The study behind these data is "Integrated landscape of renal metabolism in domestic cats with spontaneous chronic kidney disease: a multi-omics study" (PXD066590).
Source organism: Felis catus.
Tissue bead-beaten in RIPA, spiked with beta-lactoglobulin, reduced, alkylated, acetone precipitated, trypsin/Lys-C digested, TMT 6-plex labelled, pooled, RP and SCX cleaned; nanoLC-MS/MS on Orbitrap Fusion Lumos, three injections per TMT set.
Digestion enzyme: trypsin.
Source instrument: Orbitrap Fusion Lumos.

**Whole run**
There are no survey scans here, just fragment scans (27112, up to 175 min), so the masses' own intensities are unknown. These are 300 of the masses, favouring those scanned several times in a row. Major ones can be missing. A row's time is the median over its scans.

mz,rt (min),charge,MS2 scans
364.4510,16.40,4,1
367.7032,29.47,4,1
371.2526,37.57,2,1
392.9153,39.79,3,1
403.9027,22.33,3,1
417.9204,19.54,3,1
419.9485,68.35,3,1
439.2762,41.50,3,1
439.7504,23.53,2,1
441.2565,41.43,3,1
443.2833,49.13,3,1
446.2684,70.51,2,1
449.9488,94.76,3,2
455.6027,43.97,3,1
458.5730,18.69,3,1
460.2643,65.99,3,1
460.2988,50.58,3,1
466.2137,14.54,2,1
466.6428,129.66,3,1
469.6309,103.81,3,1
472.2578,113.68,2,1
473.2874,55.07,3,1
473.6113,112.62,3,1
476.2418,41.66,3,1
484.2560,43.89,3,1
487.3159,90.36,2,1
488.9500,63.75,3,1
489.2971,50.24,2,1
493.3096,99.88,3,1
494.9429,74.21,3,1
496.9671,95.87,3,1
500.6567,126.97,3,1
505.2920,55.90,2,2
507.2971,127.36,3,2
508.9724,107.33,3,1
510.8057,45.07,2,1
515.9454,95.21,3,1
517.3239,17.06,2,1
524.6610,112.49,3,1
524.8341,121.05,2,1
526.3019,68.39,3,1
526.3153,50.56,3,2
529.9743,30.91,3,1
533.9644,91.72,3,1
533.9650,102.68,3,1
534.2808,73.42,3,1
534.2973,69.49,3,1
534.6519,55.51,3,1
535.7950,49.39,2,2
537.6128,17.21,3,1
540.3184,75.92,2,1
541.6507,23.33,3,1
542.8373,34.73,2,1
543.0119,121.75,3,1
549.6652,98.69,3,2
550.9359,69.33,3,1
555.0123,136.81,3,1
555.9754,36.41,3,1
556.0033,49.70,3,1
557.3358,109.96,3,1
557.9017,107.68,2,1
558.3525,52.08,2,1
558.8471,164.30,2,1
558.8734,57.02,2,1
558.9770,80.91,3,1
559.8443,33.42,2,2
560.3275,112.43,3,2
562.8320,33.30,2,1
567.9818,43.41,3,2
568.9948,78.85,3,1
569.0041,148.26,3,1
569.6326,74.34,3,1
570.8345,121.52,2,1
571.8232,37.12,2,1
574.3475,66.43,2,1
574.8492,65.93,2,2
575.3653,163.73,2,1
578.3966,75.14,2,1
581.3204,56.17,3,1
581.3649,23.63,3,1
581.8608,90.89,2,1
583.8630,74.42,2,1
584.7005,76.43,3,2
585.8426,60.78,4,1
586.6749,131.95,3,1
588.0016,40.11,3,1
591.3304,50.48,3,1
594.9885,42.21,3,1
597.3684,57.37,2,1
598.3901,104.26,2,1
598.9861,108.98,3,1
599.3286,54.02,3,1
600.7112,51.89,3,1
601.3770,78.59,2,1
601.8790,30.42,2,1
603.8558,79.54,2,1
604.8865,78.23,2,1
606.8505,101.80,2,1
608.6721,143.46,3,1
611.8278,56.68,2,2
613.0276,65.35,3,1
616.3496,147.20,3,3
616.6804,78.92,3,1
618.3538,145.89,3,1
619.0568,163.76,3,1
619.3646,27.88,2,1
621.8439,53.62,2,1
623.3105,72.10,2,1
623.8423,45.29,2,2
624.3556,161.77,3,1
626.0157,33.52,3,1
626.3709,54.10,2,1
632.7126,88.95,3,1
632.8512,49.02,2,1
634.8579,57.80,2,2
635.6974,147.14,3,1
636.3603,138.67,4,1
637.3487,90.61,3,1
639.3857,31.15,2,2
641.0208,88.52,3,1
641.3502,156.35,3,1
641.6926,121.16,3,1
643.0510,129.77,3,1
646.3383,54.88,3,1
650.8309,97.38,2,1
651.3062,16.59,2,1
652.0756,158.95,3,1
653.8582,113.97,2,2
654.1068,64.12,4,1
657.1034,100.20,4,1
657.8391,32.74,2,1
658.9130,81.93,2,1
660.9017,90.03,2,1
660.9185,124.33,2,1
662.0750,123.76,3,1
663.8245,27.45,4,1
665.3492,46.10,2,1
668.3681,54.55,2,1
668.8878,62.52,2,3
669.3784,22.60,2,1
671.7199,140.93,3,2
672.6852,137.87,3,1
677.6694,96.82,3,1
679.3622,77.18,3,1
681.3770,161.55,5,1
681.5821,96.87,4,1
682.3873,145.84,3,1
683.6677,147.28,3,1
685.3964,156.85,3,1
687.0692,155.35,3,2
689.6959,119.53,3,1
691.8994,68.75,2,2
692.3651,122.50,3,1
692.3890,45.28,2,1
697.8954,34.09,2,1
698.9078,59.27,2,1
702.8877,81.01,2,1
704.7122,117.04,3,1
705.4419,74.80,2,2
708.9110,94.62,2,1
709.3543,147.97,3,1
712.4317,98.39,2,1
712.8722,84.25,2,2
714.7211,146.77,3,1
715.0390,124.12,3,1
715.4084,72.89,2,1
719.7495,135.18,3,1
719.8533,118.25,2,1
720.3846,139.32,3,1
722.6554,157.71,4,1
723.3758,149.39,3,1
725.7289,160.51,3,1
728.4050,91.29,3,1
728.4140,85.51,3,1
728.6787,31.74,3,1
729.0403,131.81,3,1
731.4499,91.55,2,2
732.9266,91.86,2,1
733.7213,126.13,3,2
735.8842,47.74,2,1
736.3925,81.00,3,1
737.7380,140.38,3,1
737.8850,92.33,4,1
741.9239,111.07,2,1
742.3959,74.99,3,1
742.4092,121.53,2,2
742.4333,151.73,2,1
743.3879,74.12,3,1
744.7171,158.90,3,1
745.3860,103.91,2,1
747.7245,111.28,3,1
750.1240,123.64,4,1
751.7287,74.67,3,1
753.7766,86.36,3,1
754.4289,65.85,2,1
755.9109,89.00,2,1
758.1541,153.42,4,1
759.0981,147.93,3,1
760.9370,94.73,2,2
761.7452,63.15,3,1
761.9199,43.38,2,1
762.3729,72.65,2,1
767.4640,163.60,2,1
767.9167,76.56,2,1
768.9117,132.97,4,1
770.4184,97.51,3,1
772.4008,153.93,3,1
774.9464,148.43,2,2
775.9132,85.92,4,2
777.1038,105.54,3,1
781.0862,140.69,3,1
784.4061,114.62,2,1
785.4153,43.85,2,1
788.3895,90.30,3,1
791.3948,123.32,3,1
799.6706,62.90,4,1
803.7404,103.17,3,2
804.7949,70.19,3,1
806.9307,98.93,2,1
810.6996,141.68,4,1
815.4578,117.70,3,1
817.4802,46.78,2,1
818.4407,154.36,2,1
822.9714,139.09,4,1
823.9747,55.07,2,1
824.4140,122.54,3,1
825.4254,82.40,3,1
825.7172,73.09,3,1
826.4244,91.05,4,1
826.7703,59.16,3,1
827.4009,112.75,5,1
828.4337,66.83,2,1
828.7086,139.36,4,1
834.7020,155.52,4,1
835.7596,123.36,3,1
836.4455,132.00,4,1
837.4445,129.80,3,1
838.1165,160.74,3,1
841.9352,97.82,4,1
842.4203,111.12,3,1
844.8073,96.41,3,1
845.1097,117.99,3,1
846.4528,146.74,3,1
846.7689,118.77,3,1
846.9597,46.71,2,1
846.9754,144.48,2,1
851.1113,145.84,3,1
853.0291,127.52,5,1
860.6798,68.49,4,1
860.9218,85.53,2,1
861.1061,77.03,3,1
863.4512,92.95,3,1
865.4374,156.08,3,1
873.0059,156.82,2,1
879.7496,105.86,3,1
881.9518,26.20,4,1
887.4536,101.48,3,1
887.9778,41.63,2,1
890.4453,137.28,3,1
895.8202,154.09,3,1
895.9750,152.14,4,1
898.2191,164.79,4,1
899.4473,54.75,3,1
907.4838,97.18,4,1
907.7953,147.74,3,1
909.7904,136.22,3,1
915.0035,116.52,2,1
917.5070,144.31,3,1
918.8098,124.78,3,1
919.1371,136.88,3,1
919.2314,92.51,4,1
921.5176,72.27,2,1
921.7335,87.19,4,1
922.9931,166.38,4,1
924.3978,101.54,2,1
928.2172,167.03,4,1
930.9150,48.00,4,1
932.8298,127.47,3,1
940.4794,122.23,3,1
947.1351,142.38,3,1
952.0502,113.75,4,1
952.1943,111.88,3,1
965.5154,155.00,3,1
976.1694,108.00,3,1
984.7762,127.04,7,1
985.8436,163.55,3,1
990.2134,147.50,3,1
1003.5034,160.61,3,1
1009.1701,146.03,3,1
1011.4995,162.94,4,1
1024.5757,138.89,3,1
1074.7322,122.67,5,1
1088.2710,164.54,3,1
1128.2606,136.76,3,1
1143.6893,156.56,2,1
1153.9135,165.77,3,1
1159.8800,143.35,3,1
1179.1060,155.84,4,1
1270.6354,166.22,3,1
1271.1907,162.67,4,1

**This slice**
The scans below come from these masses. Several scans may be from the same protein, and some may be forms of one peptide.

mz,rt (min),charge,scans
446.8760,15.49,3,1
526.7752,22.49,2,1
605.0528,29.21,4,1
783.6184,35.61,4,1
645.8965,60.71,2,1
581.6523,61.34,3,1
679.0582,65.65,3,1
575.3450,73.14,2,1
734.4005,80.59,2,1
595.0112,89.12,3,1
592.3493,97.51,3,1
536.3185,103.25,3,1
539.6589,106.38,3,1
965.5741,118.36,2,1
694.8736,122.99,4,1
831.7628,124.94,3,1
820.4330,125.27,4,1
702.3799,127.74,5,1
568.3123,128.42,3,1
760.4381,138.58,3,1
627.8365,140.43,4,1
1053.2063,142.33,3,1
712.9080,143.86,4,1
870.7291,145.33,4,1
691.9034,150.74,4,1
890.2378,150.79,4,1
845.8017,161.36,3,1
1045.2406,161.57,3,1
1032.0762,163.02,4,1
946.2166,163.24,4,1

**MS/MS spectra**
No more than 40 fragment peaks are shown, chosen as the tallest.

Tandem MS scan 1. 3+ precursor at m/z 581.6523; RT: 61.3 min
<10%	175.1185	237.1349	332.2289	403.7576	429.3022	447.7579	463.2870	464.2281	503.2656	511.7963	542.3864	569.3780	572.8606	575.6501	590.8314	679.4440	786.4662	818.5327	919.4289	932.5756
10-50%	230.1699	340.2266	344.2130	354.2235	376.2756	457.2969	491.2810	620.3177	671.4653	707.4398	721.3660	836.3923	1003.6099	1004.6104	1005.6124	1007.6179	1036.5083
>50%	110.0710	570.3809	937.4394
Peak annotations:
175.1185  y1 +R
464.2281  y4 +GMT
620.3177  y6 +GV
721.3660  y7 +T
836.3923  y8 +D
937.4394  y9 +T
1036.5083  y10 +V
344.2130  b1 +[TMT6plex]-N
457.2969  b2 +L
570.3809  b3 +L
707.4398  b4 +H
354.2235  b4^2
403.7576  b5^2 +V
511.7963  b7^2 +TD
590.8314  b9^2 +TG
919.4289  y9-H2O
429.3022  a2
542.3864  a3
679.4440  a4
575.6501  p-H2O^3
237.1349  int(HV)
110.0710  H immonium
230.1699  intact tag
Top hit: [TMT6plex]-NLLHVTDTGVGMTR [99%]
Source protein: Histidine kinase/HSP90-like ATPase domain-containing protein (HSP90B1, A0ABI7Y6V5)

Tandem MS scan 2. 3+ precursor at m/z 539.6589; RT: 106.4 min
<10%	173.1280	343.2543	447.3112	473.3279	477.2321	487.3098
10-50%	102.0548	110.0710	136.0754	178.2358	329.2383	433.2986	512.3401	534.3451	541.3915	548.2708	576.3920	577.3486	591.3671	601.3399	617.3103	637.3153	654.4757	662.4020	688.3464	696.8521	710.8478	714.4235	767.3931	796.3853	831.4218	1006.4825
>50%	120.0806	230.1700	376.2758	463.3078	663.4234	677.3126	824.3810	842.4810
Peak annotations:
376.2758  y1 +K[TMT6plex]
447.3112  y2 +A
534.3451  y3 +S
591.3671  y4 +G
662.4020  y5 +A
343.2543  b1 +[TMT6plex]-L
601.3399  b3 +EE
714.4235  b4 +L
842.4810  b5 +Q
102.0548  E immonium
230.1700  intact tag
Top hit: [TMT6plex]-LEELQLAGSAK[TMT6plex] [99%]
Source protein: Myotubularin (MTM1, A0ABI7VRA0)

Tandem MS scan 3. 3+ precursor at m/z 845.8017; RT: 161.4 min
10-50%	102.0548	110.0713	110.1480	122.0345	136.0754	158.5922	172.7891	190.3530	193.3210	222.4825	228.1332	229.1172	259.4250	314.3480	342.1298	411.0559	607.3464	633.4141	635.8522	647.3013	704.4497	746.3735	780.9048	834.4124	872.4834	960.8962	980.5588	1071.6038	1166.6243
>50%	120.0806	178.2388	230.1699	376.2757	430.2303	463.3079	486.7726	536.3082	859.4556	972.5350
Peak annotations:
376.2757  y1 +K[TMT6plex]
463.3079  y2 +S
633.4141  y4 +GI
704.4497  y5 +A
980.5588  y7 +FE
1166.6243  y9 +GE
647.3013  b4
746.3735  b5 +V
859.4556  b6 +L
972.5350  b7 +I
1071.6038  b8 +V
228.1332  int(AGV)
102.0548  E immonium
120.0806  F immonium
230.1699  intact tag
Top hit: [TMT6plex]-ADC[Carbamidomethyl]AVLIVAAGVGEFEAGISK[TMT6plex] [99%]
Source protein: Elongation factor 1-alpha 1 (EEF1A1, Q66RN5)

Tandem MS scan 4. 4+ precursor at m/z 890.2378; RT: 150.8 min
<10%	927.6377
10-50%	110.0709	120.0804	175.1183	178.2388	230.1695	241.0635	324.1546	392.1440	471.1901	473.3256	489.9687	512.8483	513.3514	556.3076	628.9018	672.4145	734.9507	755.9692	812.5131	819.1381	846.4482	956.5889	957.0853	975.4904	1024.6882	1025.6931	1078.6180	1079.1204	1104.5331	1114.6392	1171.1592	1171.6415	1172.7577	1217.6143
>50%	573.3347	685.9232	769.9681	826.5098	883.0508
Peak annotations:
175.1183  y1 +R
573.3347  y5
846.4482  y7 +C[Carbamidomethyl]I
975.4904  y8 +E
1104.5331  y9 +E
1217.6143  y10 +L
672.4145  b4
628.9018  b8^2
685.9232  b9^2 +N
769.9681  b11^2 +PA
826.5098  b12^2 +I
883.0508  b13^2 +I
956.5889  b14^2 +F
1078.6180  b16^2 +ED
1171.1592  b18^2 +AN
556.3076  y5-NH3
392.1440  int(FED)
120.0804  F immonium
230.1695  intact tag
957.0853  b14^2 13C
1079.1204  b16^2 13C
Top hit: [TMT6plex]-LSLELGGK[TMT6plex]NPAIIFEDANLEEC[Carbamidomethyl]IPTTVR [99%]
Source protein: Aldehyde dehydrogenase domain-containing protein (ALDH8A1, A0ABI7X8L8)

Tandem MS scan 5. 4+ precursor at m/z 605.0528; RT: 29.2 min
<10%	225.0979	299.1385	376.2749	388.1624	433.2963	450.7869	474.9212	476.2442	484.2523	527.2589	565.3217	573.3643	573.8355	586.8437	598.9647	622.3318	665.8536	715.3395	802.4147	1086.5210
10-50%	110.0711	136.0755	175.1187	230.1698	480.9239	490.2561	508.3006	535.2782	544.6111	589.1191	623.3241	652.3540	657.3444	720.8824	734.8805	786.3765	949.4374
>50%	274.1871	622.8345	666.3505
Peak annotations:
175.1187  y1 +R
274.1871  y2 +V
476.2442  y4 +SD
786.3765  y6 +YF
949.4374  y7 +Y
450.7869  b5^2
508.3006  b6^2 +D
565.3217  b7^2 +N
622.8345  b8^2 +D
666.3505  b9^2 +S
734.8805  b10^2 +H
490.2561  b10^3
544.6111  b11^3 +Y
598.9647  b12^3 +Y
715.3395  b15^3 +FSD
657.3444  b9-H2O^2
225.0979  int(SH)
388.1624  int(SHY)
110.0711  H immonium
136.0755  Y immonium
230.1698  intact tag
Top hit: [TMT6plex]-GAGQK[TMT6plex]DNDSHYYFSDVR [99%]
Source protein: Long-chain-fatty-acid--CoA ligase (ACSL5, A0ABI7W132)

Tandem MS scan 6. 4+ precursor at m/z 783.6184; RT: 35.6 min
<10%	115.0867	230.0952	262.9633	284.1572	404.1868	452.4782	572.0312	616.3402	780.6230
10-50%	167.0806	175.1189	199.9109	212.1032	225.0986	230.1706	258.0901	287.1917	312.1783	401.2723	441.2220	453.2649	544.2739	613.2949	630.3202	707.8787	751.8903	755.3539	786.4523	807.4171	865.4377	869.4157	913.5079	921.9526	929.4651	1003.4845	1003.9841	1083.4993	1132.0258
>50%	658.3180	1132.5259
Peak annotations:
175.1189  y1 +R
312.1783  y2 +H
441.2220  y3 +E
913.5079  y5 +K[TMT6plex]D
807.4171  y11^2
921.9526  y13^2 +ND
1003.4845  y14^2 +Y
1083.4993  y15^2 +C[Carbamidomethyl]
1132.0258  y16^2 +P
287.1917  b1 +[TMT6plex]-G
544.2739  b3 +PC[Carbamidomethyl]
658.3180  b4 +N
869.4157  b6 +PN
630.3202  a4
212.1032  int(NP)
230.0952  int(PC[Carbamidomethyl]-CO)
258.0901  int(PC[Carbamidomethyl])
230.1706  intact tag
1003.9841  y14^2 13C
Top hit: [TMT6plex]-GPC[Carbamidomethyl]NPNPC[Carbamidomethyl]YNDAEC[Carbamidomethyl]QVIK[TMT6plex]DEHR [99%]
Source protein: Milk fat globule EGF and factor V/VIII domain containing (MFGE8, A0ABI7YUF9)

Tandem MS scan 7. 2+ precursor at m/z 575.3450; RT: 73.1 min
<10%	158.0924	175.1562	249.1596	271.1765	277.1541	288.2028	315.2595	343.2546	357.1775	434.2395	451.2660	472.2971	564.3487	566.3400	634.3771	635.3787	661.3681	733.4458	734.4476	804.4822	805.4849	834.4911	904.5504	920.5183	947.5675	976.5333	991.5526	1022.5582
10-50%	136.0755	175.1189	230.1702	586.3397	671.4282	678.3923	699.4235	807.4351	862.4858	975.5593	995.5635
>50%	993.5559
Peak annotations:
175.1189  y1 +R
288.2028  y2 +I
451.2660  y3 +Y
564.3487  y4 +I
678.3923  y5 +N
807.4351  y6 +E
343.2546  b1 +[TMT6plex]-I
472.2971  b2 +E
586.3397  b3 +N
699.4235  b4 +I
862.4858  b5 +Y
158.0924  y1-NH3
271.1765  y2-NH3
434.2395  y3-NH3
661.3681  y5-NH3
315.2595  a1
671.4282  a4
834.4911  a5
566.3400  p-H2O^2
249.1596  int(IY-CO)
277.1541  int(IY)
357.1775  int(ENI)
136.0755  Y immonium
230.1702  intact tag
Top hit: [TMT6plex]-IENIYIR [99%]
Source protein: Long-chain-fatty-acid--CoA ligase (ACSL5, A0ABI7W132)

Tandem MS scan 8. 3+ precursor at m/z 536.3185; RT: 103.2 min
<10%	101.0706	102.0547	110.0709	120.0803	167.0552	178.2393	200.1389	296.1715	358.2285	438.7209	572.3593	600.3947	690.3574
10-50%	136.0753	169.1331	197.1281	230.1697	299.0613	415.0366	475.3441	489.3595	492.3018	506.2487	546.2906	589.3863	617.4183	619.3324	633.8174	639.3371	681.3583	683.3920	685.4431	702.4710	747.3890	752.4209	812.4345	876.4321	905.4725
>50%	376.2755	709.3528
Peak annotations:
376.2755  y1 +K[TMT6plex]
475.3441  y2 +V
589.3863  y3 +N
702.4710  y4 +L
358.2285  b1 +[TMT6plex]-Q
546.2906  b3 +MG
709.3528  b4 +Y
905.4725  b6 +PV
572.3593  y3-NH3
685.4431  y4-NH3
681.3583  a4
169.1331  int(PV-CO)
197.1281  int(PV)
101.0706  Q immonium
136.0753  Y immonium
230.1697  intact tag
Top hit: [TMT6plex]-QMGYPVLNVK[TMT6plex] [99%]
Source protein: Aminopeptidase (ENPEP, A0ABI7YXB6)

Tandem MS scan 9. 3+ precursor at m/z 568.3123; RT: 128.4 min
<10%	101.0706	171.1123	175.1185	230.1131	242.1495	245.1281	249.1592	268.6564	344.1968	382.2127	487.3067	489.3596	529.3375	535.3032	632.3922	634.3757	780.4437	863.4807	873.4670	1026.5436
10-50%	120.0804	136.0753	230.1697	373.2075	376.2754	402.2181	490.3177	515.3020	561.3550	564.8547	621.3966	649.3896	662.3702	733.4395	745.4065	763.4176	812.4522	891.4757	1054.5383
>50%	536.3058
Peak annotations:
376.2754  y1 +K[TMT6plex]
536.3058  y2 +C[Carbamidomethyl]
268.6564  y2^2
649.3896  y3 +I
812.4522  y4 +Y
402.2181  b2 +[TMT6plex]-GD
515.3020  b3 +I
662.3702  b4 +F
763.4176  b5 +T
891.4757  b6 +Q
1054.5383  b7 +Y
745.4065  b5-H2O
873.4670  b6-H2O
487.3067  a3
634.3757  a4
863.4807  a6
1026.5436  a7
230.1131  int(TQ)
101.0706  Q immonium
120.0804  F immonium
136.0753  Y immonium
230.1697  intact tag
Top hit: [TMT6plex]-GDIFTQYIC[Carbamidomethyl]K[TMT6plex] [99%]
Source protein: Milk fat globule EGF and factor V/VIII domain containing (MFGE8, A0ABI7YUF9)

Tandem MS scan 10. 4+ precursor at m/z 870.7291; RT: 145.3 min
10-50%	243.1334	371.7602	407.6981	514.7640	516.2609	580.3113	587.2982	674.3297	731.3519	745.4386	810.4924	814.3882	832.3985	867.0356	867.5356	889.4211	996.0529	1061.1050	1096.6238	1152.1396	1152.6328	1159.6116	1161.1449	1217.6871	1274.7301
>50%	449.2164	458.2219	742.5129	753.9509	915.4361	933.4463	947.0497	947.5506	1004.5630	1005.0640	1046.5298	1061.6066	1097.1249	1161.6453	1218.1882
Peak annotations:
742.5129  y4
371.7602  y4^2
753.9509  y11^2
810.4924  y12^2 +L
867.0356  y13^2 +I
947.0497  y14^2 +C[Carbamidomethyl]
1004.5630  y15^2 +D
1061.1050  y16^2 +L
1096.6238  y17^2 +A
1161.1449  y18^2 +E
1217.6871  y19^2 +L
516.2609  b3 +[TMT6plex]-DGN
587.2982  b4 +A
674.3297  b5 +S
731.3519  b6 +G
832.3985  b7 +T
933.4463  b8 +T
1046.5298  b9 +L
1159.6116  b10 +L
745.4386  y11-NH3^2
996.0529  y15-NH3^2
1152.1396  y18-H2O^2
1152.6328  y18-NH3^2
814.3882  b7-H2O
915.4361  b8-H2O
243.1334  int(LE)
867.5356  y13^2 13C
947.5506  y14^2 13C
1005.0640  y15^2 13C
1061.6066  y16^2 13C
1097.1249  y17^2 13C
1161.6453  y18^2 13C
Top hit: [TMT6plex]-DGNASGTTLLEALDC[Carbamidomethyl]ILPPTRPTDK[TMT6plex]PLR [99%]
Source protein: Elongation factor 1-alpha 1 (EEF1A1, Q66RN5)

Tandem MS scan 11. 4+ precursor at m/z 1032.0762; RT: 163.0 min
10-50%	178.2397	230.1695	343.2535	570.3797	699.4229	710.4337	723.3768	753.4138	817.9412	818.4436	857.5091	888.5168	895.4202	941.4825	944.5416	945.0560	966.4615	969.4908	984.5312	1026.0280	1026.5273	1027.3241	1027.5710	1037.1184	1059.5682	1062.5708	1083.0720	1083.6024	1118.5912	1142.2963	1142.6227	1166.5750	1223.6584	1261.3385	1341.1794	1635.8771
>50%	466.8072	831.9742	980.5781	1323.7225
Peak annotations:
466.8072  y6^2
753.4138  y11^2
817.9412  y12^2 +E
969.4908  y15^2 +GMD
1026.0280  y16^2 +L
1142.2963  y26^3
343.2535  b1 +[TMT6plex]-I
699.4229  b4 +LQD
710.4337  b8^2
831.9742  b10^2 +QD
888.5168  b11^2 +I
945.0560  b12^2 +I
980.5781  b13^2 +A
1037.1184  b14^2 +I
1027.3241  p-NH3^4
230.1695  intact tag
818.4436  y12^2 13C
1026.5273  y16^2 13C
1027.5710  p-NH3^4 13C
1142.6227  y26^3 13C
Top hit: [TMT6plex]-ILQDYK[TMT6plex]SLQDIIAILGMDELSEEDK[TMT6plex]LTVSR selected as M+2 [90%]
Source protein: ATP synthase subunit beta (ATP5F1B, A0ABI7XJT4)

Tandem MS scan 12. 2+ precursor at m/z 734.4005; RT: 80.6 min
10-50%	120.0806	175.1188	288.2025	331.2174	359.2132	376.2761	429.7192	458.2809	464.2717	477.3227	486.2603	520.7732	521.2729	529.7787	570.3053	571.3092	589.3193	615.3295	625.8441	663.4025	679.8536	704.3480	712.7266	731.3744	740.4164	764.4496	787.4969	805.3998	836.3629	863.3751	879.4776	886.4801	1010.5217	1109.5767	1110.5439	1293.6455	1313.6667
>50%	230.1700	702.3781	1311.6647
Peak annotations:
376.2761  y1 +K[TMT6plex]
477.3227  y2 +T
663.4025  y3 +W
764.4496  y4 +T
879.4776  y5 +D
1010.5217  y6 +M
1109.5767  y7 +V
359.2132  b1 +[TMT6plex]-E
458.2809  b2 +V
589.3193  b3 +M
704.3480  b4 +D
805.3998  b5 +T
571.3092  b3-H2O
331.2174  a1
230.1700  intact tag
Top hit: [TMT6plex]-EVMDTWTK[TMT6plex] [99%]
Source protein: Aminopeptidase (ENPEP, A0ABI7YXB6)

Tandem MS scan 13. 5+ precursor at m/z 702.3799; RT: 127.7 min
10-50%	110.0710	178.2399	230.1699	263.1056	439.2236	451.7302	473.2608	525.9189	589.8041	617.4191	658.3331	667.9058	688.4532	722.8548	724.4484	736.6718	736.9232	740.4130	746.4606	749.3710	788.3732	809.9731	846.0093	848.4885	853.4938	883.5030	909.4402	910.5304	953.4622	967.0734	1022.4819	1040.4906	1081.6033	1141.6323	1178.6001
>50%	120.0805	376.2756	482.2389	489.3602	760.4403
Peak annotations:
376.2756  y1 +K[TMT6plex]
667.9058  y8^2
724.4484  y9^2 +I
846.0093  y12^2 +SGV
910.5304  y13^2 +E
967.0734  y14^2 +I
451.7302  b6^2
1178.6001  b8 +LY
589.8041  b8^2
658.3331  b9^2 +H
439.2236  b9^3
722.8548  b10^2 +E
482.2389  b10^3
788.3732  b11^2 +M
525.9189  b11^3
909.4402  b13^2 +IE
1022.4819  b16-NH3^2
110.0710  H immonium
230.1699  intact tag
Top hit: [TMT6plex]-TREGNDLYHEMIESGVINLK[TMT6plex]DATSK[TMT6plex] [90%]
Source protein: ATP synthase subunit beta (ATP5F1B, A0ABI7XJT4)

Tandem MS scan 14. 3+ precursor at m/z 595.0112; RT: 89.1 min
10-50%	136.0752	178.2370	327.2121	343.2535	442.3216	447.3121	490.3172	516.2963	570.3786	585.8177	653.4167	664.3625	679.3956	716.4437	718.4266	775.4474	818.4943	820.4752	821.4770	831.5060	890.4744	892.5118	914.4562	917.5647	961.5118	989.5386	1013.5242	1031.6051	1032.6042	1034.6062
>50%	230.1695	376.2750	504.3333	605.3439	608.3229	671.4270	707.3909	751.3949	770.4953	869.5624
Peak annotations:
376.2750  y1 +K[TMT6plex]
447.3121  y2 +A
504.3333  y3 +G
664.3625  y4 +C[Carbamidomethyl]
751.3949  y5 +S
914.4562  y6 +Y
1013.5242  y7 +V
343.2535  b1 +[TMT6plex]-I
442.3216  b2 +V
570.3786  b3 +Q
671.4270  b4 +T
770.4953  b5 +V
869.5624  b6 +V
653.4167  b4-H2O
136.0752  Y immonium
230.1695  intact tag
Top hit: [TMT6plex]-IVQTVVYSC[Carbamidomethyl]GAK[TMT6plex] [99%]
Source protein: Long-chain-fatty-acid--CoA ligase (ACSL5, A0ABI7W132)

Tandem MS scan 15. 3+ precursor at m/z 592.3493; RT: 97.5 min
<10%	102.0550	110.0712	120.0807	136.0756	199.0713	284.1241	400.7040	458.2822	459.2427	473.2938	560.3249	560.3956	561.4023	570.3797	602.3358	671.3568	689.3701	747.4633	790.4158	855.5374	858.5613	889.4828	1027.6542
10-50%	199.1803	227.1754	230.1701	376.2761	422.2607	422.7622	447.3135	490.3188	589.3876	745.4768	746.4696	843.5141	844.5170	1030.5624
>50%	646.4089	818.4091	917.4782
Peak annotations:
376.2761  y1 +K[TMT6plex]
490.3188  y2 +N
589.3876  y3 +V
646.4089  y4 +G
745.4768  y5 +V
858.5613  y6 +I
458.2822  b2 +[TMT6plex]-ID
602.3358  b4 +SG
689.3701  b5 +S
818.4091  b6 +E
917.4782  b7 +V
1030.5624  b8 +I
473.2938  y2-NH3
671.3568  b5-H2O
790.4158  a6
889.4828  a7
102.0550  E immonium
230.1701  intact tag
Top hit: [TMT6plex]-IDSGSEVIVGVNK[TMT6plex] [99%]
Source protein: Methylmalonyl-CoA mutase, mitochondrial (MMUT, A0ABI7YG47)

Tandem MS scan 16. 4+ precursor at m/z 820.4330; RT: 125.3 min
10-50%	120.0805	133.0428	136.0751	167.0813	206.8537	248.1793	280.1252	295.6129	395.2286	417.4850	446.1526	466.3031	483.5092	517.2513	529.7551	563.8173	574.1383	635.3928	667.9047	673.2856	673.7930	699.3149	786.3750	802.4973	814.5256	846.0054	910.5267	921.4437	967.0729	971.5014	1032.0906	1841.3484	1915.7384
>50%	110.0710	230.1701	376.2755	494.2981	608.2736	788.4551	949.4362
Compared with scan 13, this peptide measures about 229.16 Da lighter. The peaks in common include scan 13's y1, y8^2, y12^2, y13^2 and y14^2. Moved by the same mass, divided by the ion's charge: that scan's b8 to 949.4362, b10^2 to 608.2736, b11^2 to 673.7930.
Peak annotations:
376.2755  y1 +K[TMT6plex]
635.3928  y4 +ATS
667.9047  y8^2
802.4973  y11^2 +GVI
846.0054  y12^2 +S
910.5267  y13^2 +E
967.0729  y14^2 +I
673.2856  b6
786.3750  b7 +L
949.4362  b8 +Y
608.2736  b10^2 +HE
673.7930  b11^2 +M
921.4437  a8
110.0710  H immonium
136.0751  Y immonium
230.1701  intact tag
Top hit: TREGNDLYHEMIESGVINLK[TMT6plex]DATSK[TMT6plex] [90%]
Source protein: ATP synthase subunit beta (ATP5F1B, A0ABI7XJT4)

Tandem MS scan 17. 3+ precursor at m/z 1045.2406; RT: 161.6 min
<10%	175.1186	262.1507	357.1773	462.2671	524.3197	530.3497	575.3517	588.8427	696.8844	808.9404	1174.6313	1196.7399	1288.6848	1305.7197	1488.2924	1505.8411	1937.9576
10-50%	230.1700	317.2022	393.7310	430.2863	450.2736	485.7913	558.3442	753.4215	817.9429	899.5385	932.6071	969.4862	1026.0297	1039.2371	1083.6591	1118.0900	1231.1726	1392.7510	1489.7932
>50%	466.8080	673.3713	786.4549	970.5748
Peak annotations:
175.1186  y1 +R
262.1507  y2 +S
462.2671  y4 +TV
575.3517  y5 +L
932.6071  y6 +K[TMT6plex]
466.8080  y6^2
524.3197  y7^2 +D
588.8427  y8^2 +E
1305.7197  y9 +E
1392.7510  y10 +S
696.8844  y10^2
1505.8411  y11 +L
753.4215  y11^2
817.9429  y12^2 +E
1937.9576  y15 +GMD
969.4862  y15^2
1026.0297  y16^2 +L
1118.0900  y18^2 +AI
1174.6313  y19^2 +I
1231.1726  y20^2 +I
1288.6848  y21^2 +D
317.2022  b1 +[TMT6plex]-S
430.2863  b2 +L
558.3442  b3 +Q
673.3713  b4 +D
786.4549  b5 +I
899.5385  b6 +I
970.5748  b7 +A
1083.6591  b8 +I
1196.7399  b9 +L
808.9404  y12-H2O^2
530.3497  a3
1039.2371  p-H2O^3
357.1773  int(LQD)
230.1700  intact tag
Top hit: [TMT6plex]-SLQDIIAILGMDELSEEDK[TMT6plex]LTVSR [99%]
Source protein: ATP synthase subunit beta (ATP5F1B, A0ABI7XJT4)

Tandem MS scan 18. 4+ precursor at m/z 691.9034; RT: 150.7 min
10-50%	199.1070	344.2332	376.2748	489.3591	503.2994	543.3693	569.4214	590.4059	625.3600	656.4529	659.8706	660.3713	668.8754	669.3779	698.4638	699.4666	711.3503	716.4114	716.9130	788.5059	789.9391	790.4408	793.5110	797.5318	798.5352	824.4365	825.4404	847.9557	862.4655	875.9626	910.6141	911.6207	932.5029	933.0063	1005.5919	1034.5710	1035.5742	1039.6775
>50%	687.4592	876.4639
Peak annotations:
376.2748  y1 +K[TMT6plex]
489.3591  y2 +L
590.4059  y3 +T
687.4592  y4 +P
344.2332  y4^2
788.5059  y5 +T
543.3693  b3 +[TMT6plex]-SIL
656.4529  b4 +L
793.5110  b5 +H
1005.5919  b7 +PD
503.2994  b7^2
625.3600  b9^2 +PF
668.8754  b10^2 +S
789.9391  b12^2 +IE
875.9626  b14^2 +N[Deamidated]G
932.5029  b15^2 +L
659.8706  b10-H2O^2
716.4114  b11-H2O^2
199.1070  int(TP)
660.3713  b10-H2O^2 13C
669.3779  b10^2 13C
716.9130  b11-H2O^2 13C
790.4408  b12^2 13C
Top hit: [TMT6plex]-SILLHPDPFSIEN[Deamidated]GLLTPTLK[TMT6plex] [95%]
Source protein: Long-chain-fatty-acid--CoA ligase (ACSL5, A0ABI7W132)

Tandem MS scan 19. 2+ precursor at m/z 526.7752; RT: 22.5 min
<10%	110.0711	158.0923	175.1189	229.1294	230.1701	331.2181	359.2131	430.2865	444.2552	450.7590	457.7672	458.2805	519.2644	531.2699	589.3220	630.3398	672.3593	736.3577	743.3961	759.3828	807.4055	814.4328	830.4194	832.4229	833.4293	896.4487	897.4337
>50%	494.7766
Peak annotations:
175.1189  y1 +R
359.2131  b1 +[TMT6plex]-E
458.2805  b2 +V
589.3220  b3 +M
736.3577  b4 +M[Oxidation]
158.0923  y1-NH3
229.1294  y2-NH3
531.2699  y5-CH4SO
630.3398  y6-CH4SO
672.3593  b4-CH4SO
743.3961  b5-CH4SO
814.4328  b6-CH4SO
331.2181  a1
430.2865  a2
494.7766  p-CH4SO^2
230.1701  intact tag
Top hit: [TMT6plex]-EVMM[Oxidation]AAR [85%]; or something unlisted [15%]
Source protein: Cytochrome c oxidase subunit 5B, mitochondrial (COX5B, A0ABI7XDT4)

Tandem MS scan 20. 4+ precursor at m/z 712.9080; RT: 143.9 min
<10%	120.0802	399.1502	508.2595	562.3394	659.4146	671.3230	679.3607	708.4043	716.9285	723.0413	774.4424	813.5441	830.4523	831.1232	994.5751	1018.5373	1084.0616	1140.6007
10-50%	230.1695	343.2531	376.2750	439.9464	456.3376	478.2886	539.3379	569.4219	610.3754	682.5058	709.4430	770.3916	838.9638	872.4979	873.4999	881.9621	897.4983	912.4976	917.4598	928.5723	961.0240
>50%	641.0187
Peak annotations:
376.2750  y1 +K[TMT6plex]
562.3394  y3 +GE
659.4146  y7^2
439.9464  y7^3
716.9285  y8^2 +D
478.2886  y8^3
774.4424  y9^2 +D
838.9638  y10^2 +E
912.4976  y11^2 +F
961.0240  y12^2 +P
641.0187  y12^3
1018.5373  y13^2 +D
679.3607  y13^3
1084.0616  y14^2 +M
723.0413  y14^3
1140.6007  y15^2 +L
343.2531  b1 +[TMT6plex]-L
456.3376  b2 +I
569.4219  b3 +I
682.5058  b4 +L
813.5441  b5 +M
928.5723  b6 +D
830.4523  y5-NH3
708.4043  p-H2O^4
120.0802  F immonium
230.1695  intact tag
Top hit: [TMT6plex]-LIILMDPFEDDLK[TMT6plex]ERGEK[TMT6plex] [99%]
Source protein: Long-chain-fatty-acid--CoA ligase (ACSL5, A0ABI7W132)

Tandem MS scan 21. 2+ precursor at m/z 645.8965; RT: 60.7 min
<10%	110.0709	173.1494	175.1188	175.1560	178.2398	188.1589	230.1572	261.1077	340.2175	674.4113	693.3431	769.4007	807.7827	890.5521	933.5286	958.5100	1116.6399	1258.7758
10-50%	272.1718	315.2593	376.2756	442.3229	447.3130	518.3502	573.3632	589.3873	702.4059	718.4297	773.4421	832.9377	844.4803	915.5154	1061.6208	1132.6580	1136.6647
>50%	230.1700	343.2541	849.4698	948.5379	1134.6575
Peak annotations:
376.2756  y1 +K[TMT6plex]
447.3130  y2 +A
518.3502  y3 +A
589.3873  y4 +A
718.4297  y5 +E
849.4698  y6 +M
948.5379  y7 +V
343.2541  b1 +[TMT6plex]-I
442.3229  b2 +V
573.3632  b3 +M
702.4059  b4 +E
773.4421  b5 +A
844.4803  b6 +A
915.5154  b7 +A
315.2593  a1
674.4113  a4
230.1700  intact tag
Top hit: [TMT6plex]-IVMEAAAK[TMT6plex] [99%]
Source protein: Aldehyde dehydrogenase (ALDH3A2, A0ABI7XY13)

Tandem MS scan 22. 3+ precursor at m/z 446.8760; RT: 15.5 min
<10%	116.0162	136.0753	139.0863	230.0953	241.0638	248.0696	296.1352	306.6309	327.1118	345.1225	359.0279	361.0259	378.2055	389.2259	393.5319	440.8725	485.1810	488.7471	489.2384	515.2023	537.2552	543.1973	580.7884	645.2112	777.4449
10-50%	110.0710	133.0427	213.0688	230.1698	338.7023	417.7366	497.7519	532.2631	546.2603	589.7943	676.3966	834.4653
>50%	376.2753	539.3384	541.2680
Peak annotations:
376.2753  y1 +K[TMT6plex]
539.3384  y2 +Y
676.3966  y3 +H
338.7023  y3^2
777.4449  y4 +T
389.2259  y4^2
834.4653  y5 +G
417.7366  y5^2
497.7519  y6^2 +C[Carbamidomethyl]
541.2680  y7^2 +S
589.7943  y8^2 +P
393.5319  y8^3
345.1225  b3 +C[Carbamidomethyl]PS
488.7471  y6-H2O^2
489.2384  y6-NH3^2
532.2631  y7-H2O^2
580.7884  y8-H2O^2
327.1118  b3-H2O
645.2112  b6-H2O
133.0427  a1
230.0953  a2
440.8725  p-H2O^3
248.0696  int(SC[Carbamidomethyl])
296.1352  int(GTH)
110.0710  H immonium
136.0753  Y immonium
230.1698  intact tag
Top hit: C[Carbamidomethyl]PSC[Carbamidomethyl]GTHYK[TMT6plex] [99%]
Source protein: Cytochrome c oxidase subunit 5B, mitochondrial (COX5B, A0ABI7XDT4)

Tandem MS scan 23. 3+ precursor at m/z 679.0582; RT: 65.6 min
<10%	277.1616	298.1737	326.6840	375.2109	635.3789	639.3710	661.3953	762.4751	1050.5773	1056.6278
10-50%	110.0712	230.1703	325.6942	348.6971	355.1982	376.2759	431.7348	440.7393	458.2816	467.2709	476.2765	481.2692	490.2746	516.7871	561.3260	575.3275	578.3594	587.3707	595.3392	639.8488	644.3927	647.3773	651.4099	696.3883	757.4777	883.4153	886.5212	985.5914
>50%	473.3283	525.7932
Peak annotations:
376.2759  y1 +K[TMT6plex]
473.3283  y2 +P
587.3707  y3 +N
644.3927  y4 +G
757.4777  y5 +L
886.5212  y6 +E
985.5914  y7 +V
1056.6278  y8 +A
458.2816  b2 +[TMT6plex]-EV
595.3392  b3 +H
298.1737  b3^2
696.3883  b4 +T
348.6971  b4^2
440.7393  b6^2 +PS
490.2746  b7^2 +V
1050.5773  b8 +A
525.7932  b8^2
575.3275  b9^2 +V
639.8488  b10^2 +E
431.7348  b6-H2O^2
481.2692  b7-H2O^2
516.7871  b8-H2O^2
355.1982  int(PSVA)
110.0712  H immonium
230.1703  intact tag
Top hit: [TMT6plex]-EVHTPSVAVELGNPK[TMT6plex] [99%]
Source protein: von Willebrand factor A domain containing 5A (VWA5A, A0ABI7Z450)

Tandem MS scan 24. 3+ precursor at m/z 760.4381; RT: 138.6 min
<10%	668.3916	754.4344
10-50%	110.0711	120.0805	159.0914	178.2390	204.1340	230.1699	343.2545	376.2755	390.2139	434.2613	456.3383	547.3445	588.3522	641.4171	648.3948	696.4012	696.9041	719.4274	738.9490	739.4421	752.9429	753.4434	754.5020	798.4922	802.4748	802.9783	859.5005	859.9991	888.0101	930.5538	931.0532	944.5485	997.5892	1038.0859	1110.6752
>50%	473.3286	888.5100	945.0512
Peak annotations:
376.2755  y1 +K[TMT6plex]
473.3286  y2 +P
588.3522  y3 +D
343.2545  b1 +[TMT6plex]-L
456.3383  b2 +L
641.4171  b4 +AN
754.5020  b5 +I
997.5892  b7 +EN
1110.6752  b8 +I
754.4344  p-H2O^3
230.1699  intact tag
Top hit: [TMT6plex]-LLANIENIPENQLDPK[TMT6plex] [99%]
Source protein: GB1/RHD3-type G domain-containing protein (GBP6, A0ABI7YYN4)

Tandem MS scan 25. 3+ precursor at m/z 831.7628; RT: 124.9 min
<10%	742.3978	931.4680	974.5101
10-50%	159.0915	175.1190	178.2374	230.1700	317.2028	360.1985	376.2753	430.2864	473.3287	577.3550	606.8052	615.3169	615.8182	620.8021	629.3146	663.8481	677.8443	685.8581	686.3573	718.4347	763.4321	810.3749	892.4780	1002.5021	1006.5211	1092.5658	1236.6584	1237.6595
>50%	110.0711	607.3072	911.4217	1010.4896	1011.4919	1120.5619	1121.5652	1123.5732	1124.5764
Peak annotations:
175.1190  y1 +R
360.1985  y3 +NA
810.3749  y7
911.4217  y8 +T
1010.4896  y9 +V
1123.5732  y10 +L
1236.6584  y11 +L
317.2028  b1 +[TMT6plex]-S
430.2864  b2 +L
577.3550  b3 +F
763.4321  b4 +W
892.4780  b5 +E
1006.5211  b6 +N
1120.5619  b7 +N
629.3146  b8^2 +H
685.8581  b9^2 +L
742.3978  b10^2 +L
620.8021  b8-NH3^2
1092.5658  a7
110.0711  H immonium
159.0915  W immonium
230.1700  intact tag
686.3573  b9^2 13C
1011.4919  y9 13C
1121.5652  b7 13C
1124.5764  y10 13C
1237.6595  y11 13C
Top hit: [TMT6plex]-SLFWENNHLLVTSYAENAR [99%]
Source protein: ADP-ribosyl cyclase/cyclic ADP-ribose hydrolase (BST1, A0ABI7YJ19)

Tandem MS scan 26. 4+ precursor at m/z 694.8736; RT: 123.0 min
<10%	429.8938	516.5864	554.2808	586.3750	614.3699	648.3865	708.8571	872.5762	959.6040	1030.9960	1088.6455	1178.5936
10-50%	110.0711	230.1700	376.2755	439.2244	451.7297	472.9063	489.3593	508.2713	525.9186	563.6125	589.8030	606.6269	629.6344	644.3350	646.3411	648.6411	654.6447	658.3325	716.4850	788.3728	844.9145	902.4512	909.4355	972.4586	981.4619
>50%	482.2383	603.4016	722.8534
Against scan 13, the neutral mass is about 731.40 Da lighter. The peaks in common include scan 13's b9^2, b9^3, b10^2, b10^3, b11^2, b11^3, b13^2 and y1.
Peak annotations:
376.2755  y1 +K[TMT6plex]
489.3593  y2 +L
603.4016  y3 +N
716.4850  y4 +I
872.5762  y6 +GV
959.6040  y7 +S
1088.6455  y8 +E
902.4512  b6
451.7297  b6^2
508.2713  b7^2 +L
1178.5936  b8 +Y
589.8030  b8^2
658.3325  b9^2 +H
439.2244  b9^3
722.8534  b10^2 +E
482.2383  b10^3
788.3728  b11^2 +M
525.9186  b11^3
844.9145  b12^2 +I
563.6125  b12^3
909.4355  b13^2 +E
606.6269  b13^3
981.4619  b15^2 +SG
654.6447  b15^3
1030.9960  b16^2 +V
586.3750  y3-NH3
972.4586  b15-H2O^2
110.0711  H immonium
230.1700  intact tag
Top hit: [TMT6plex]-TREGNDLYHEMIESGVINLK[TMT6plex] [99%]
Source protein: ATP synthase subunit beta (ATP5F1B, A0ABI7XJT4)

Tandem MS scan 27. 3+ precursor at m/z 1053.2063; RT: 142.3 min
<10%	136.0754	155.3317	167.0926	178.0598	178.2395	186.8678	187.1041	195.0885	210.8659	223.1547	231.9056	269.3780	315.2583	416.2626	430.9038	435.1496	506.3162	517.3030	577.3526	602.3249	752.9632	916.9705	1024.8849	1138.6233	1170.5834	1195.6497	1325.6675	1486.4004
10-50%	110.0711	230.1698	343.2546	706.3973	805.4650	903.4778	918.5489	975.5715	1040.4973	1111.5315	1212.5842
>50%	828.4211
Peak annotations:
416.2626  y4
602.3249  y6 +GE
828.4211  y8 +PE
1040.4973  y10 +PD
1111.5315  y11 +A
1212.5842  y12 +T
1325.6675  y13 +I
343.2546  b1 +[TMT6plex]-I
506.3162  b2 +Y
577.3526  b3 +A
706.3973  b4 +E
805.4650  b5 +V
918.5489  b6 +L
975.5715  b7 +G
1138.6233  b8 +Y
1195.6497  b9 +G
916.9705  b16^2
315.2583  a1
167.0926  int(GH-CO)
195.0885  int(GH)
110.0711  H immonium
136.0754  Y immonium
230.1698  intact tag
Top hit: [TMT6plex]-IYAEVLGYGLSGDAGHITAPDPEGEGALR [99%]
Source protein: 3-oxoacyl-[acyl-carrier-protein] synthase, mitochondrial (OXSM, A0ABI7X152)

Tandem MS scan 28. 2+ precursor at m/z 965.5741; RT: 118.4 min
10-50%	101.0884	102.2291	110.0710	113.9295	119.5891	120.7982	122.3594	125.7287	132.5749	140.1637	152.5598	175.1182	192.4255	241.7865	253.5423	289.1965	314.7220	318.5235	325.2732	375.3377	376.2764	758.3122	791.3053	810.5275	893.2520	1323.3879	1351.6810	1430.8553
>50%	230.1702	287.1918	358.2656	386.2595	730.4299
Peak annotations:
376.2764  y1 +K[TMT6plex]
730.4299  y4 +PEQ
287.1918  b1 +[TMT6plex]-G
386.2595  b2 +V
810.5275  b6
358.2656  a2
230.1702  intact tag
Top hit: [TMT6plex]-GVPLTIYVQPEQK[TMT6plex] [90%]
Source protein: Aminopeptidase (ENPEP, A0ABI7YXB6)

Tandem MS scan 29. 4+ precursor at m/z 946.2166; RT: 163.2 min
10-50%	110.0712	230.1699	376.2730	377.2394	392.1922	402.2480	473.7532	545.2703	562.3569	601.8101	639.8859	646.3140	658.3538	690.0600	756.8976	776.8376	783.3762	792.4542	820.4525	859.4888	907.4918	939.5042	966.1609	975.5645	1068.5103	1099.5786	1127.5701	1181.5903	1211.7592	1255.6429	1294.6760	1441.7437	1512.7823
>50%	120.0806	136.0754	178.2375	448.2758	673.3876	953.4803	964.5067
Peak annotations:
402.2480  y3 +LNR
646.3140  y5 +ED
783.3762  y6 +H
392.1922  y6^2
953.4803  y8 +GL
1068.5103  y9 +D
1181.5903  y10 +L
1294.6760  y11 +L
1441.7437  y12 +F
1512.7823  y13 +A
756.8976  y13^2
377.2394  b1 +[TMT6plex]-F
448.2758  b2 +A
673.3876  b4 +PQ
820.4525  b5 +F
907.4918  b6 +S
964.5067  b7 +G
1127.5701  b8 +Y
1255.6429  b9 +Q
1099.5786  a8
110.0712  H immonium
120.0806  F immonium
136.0754  Y immonium
230.1699  intact tag
Top hit: [TMT6plex]-FAPQFSGYQQQDC[Carbamidomethyl]QELLAFLLDGLHEDLNR [99%]
Source protein: a variant or close relative of Ubiquitin carboxyl-terminal hydrolase (USP4, A0ABI7ZS86)

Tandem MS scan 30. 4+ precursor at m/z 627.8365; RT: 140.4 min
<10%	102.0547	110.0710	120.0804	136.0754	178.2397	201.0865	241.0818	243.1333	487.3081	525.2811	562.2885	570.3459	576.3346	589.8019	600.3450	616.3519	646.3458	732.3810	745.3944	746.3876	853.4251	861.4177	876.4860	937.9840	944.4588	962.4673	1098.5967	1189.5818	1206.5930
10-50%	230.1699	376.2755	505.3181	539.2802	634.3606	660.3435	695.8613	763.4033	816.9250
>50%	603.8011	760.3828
Peak annotations:
376.2755  y1 +K[TMT6plex]
505.3181  y2 +E
634.3606  y3 +E
763.4033  y4 +E
876.4860  y5 +L
539.2802  b7^2
1206.5930  b8 +E
603.8011  b8^2
660.3435  b9^2 +L
695.8613  b10^2 +A
760.3828  b11^2 +E
816.9250  b12^2 +L
937.9840  b14^2 +LE
487.3081  y2-H2O
616.3519  y3-H2O
745.3944  y4-H2O
201.0865  int(AE)
243.1333  int(EL)
102.0547  E immonium
120.0804  F immonium
230.1699  intact tag
Top hit: [TMT6plex]-RFEETGQELAELLEEEK[TMT6plex] [99%]
Source protein: ARF like GTPase 3 (ARL3, A0ABI7XCL9)

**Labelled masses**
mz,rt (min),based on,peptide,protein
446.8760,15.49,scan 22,C[Carbamidomethyl]PSC[Carbamidomethyl]GTHYK[TMT6plex],COX5B
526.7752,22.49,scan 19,[TMT6plex]-EVMM[Oxidation]AAR,COX5B
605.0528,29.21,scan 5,[TMT6plex]-GAGQK[TMT6plex]DNDSHYYFSDVR,ACSL5
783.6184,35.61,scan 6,[TMT6plex]-GPC[Carbamidomethyl]NPNPC[Carbamidomethyl]YNDAEC[Carbamidomethyl]QVIK[TMT6plex]DEHR,MFGE8
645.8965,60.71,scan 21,[TMT6plex]-IVMEAAAK[TMT6plex],ALDH3A2
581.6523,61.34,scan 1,[TMT6plex]-NLLHVTDTGVGMTR,HSP90B1
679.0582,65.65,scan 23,[TMT6plex]-EVHTPSVAVELGNPK[TMT6plex],VWA5A
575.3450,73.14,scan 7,[TMT6plex]-IENIYIR,ACSL5
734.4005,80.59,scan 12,[TMT6plex]-EVMDTWTK[TMT6plex],ENPEP
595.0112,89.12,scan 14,[TMT6plex]-IVQTVVYSC[Carbamidomethyl]GAK[TMT6plex],ACSL5
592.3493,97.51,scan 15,[TMT6plex]-IDSGSEVIVGVNK[TMT6plex],MMUT
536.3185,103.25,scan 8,[TMT6plex]-QMGYPVLNVK[TMT6plex],ENPEP
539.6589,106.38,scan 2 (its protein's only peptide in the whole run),[TMT6plex]-LEELQLAGSAK[TMT6plex],MTM1 (rests on one peptide)
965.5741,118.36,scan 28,[TMT6plex]-GVPLTIYVQPEQK[TMT6plex],ENPEP
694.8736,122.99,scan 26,[TMT6plex]-TREGNDLYHEMIESGVINLK[TMT6plex],ATP5F1B
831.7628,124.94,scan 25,[TMT6plex]-SLFWENNHLLVTSYAENAR,BST1
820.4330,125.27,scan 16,TREGNDLYHEMIESGVINLK[TMT6plex]DATSK[TMT6plex],ATP5F1B
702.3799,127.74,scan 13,[TMT6plex]-TREGNDLYHEMIESGVINLK[TMT6plex]DATSK[TMT6plex],ATP5F1B
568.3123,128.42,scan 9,[TMT6plex]-GDIFTQYIC[Carbamidomethyl]K[TMT6plex],MFGE8
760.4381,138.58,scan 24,[TMT6plex]-LLANIENIPENQLDPK[TMT6plex],GBP6
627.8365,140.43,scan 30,[TMT6plex]-RFEETGQELAELLEEEK[TMT6plex],ARL3
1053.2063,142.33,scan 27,[TMT6plex]-IYAEVLGYGLSGDAGHITAPDPEGEGALR,OXSM
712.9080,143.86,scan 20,[TMT6plex]-LIILMDPFEDDLK[TMT6plex]ERGEK[TMT6plex],ACSL5
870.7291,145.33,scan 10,[TMT6plex]-DGNASGTTLLEALDC[Carbamidomethyl]ILPPTRPTDK[TMT6plex]PLR,EEF1A1
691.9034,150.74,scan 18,[TMT6plex]-SILLHPDPFSIEN[Deamidated]GLLTPTLK[TMT6plex],ACSL5
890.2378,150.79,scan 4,[TMT6plex]-LSLELGGK[TMT6plex]NPAIIFEDANLEEC[Carbamidomethyl]IPTTVR,ALDH8A1
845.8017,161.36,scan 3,[TMT6plex]-ADC[Carbamidomethyl]AVLIVAAGVGEFEAGISK[TMT6plex],EEF1A1
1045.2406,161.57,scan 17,[TMT6plex]-SLQDIIAILGMDELSEEDK[TMT6plex]LTVSR,ATP5F1B
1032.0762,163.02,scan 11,[TMT6plex]-ILQDYK[TMT6plex]SLQDIIAILGMDELSEEDK[TMT6plex]LTVSR selected as M+2,ATP5F1B
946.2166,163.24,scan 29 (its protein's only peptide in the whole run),[TMT6plex]-FAPQFSGYQQQDC[Carbamidomethyl]QELLAFLLDGLHEDLNR,a variant or close relative of USP4 (rests on one peptide)

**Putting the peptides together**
- Scans 3 and 10: 2 peptides of Elongation factor 1-alpha 1 (EEF1A1, Q66RN5). These scans cover residues 109-129 and 220-247 of its 462 residues.
- Scans 5, 7, 14, 18 and 20: 5 peptides of Long-chain-fatty-acid--CoA ligase (ACSL5, A0ABI7W132). These scans cover residues 112-128, 261-278, 367-378, 611-617 and 693-713 of its 736 residues.
- Scans 6 and 9: 2 peptides of Milk fat globule EGF and factor V/VIII domain containing (MFGE8, A0ABI7YUF9). These scans cover residues 59-90 of its 422 residues.
- Scans 8, 12 and 28: 3 peptides of Aminopeptidase (ENPEP, A0ABI7YXB6). These scans cover residues 299-311 and 528-545 of its 952 residues.
- Scans 11, 13, 16, 17 and 26: 4 peptides of ATP synthase subunit beta (ATP5F1B, A0ABI7XJT4). These scans cover residues 240-264 and 427-456 of its 528 residues.
- Scans 19 and 22: 2 peptides of Cytochrome c oxidase subunit 5B, mitochondrial (COX5B, A0ABI7XDT4). These scans cover residues 50-56 and 113-121 of its 129 residues.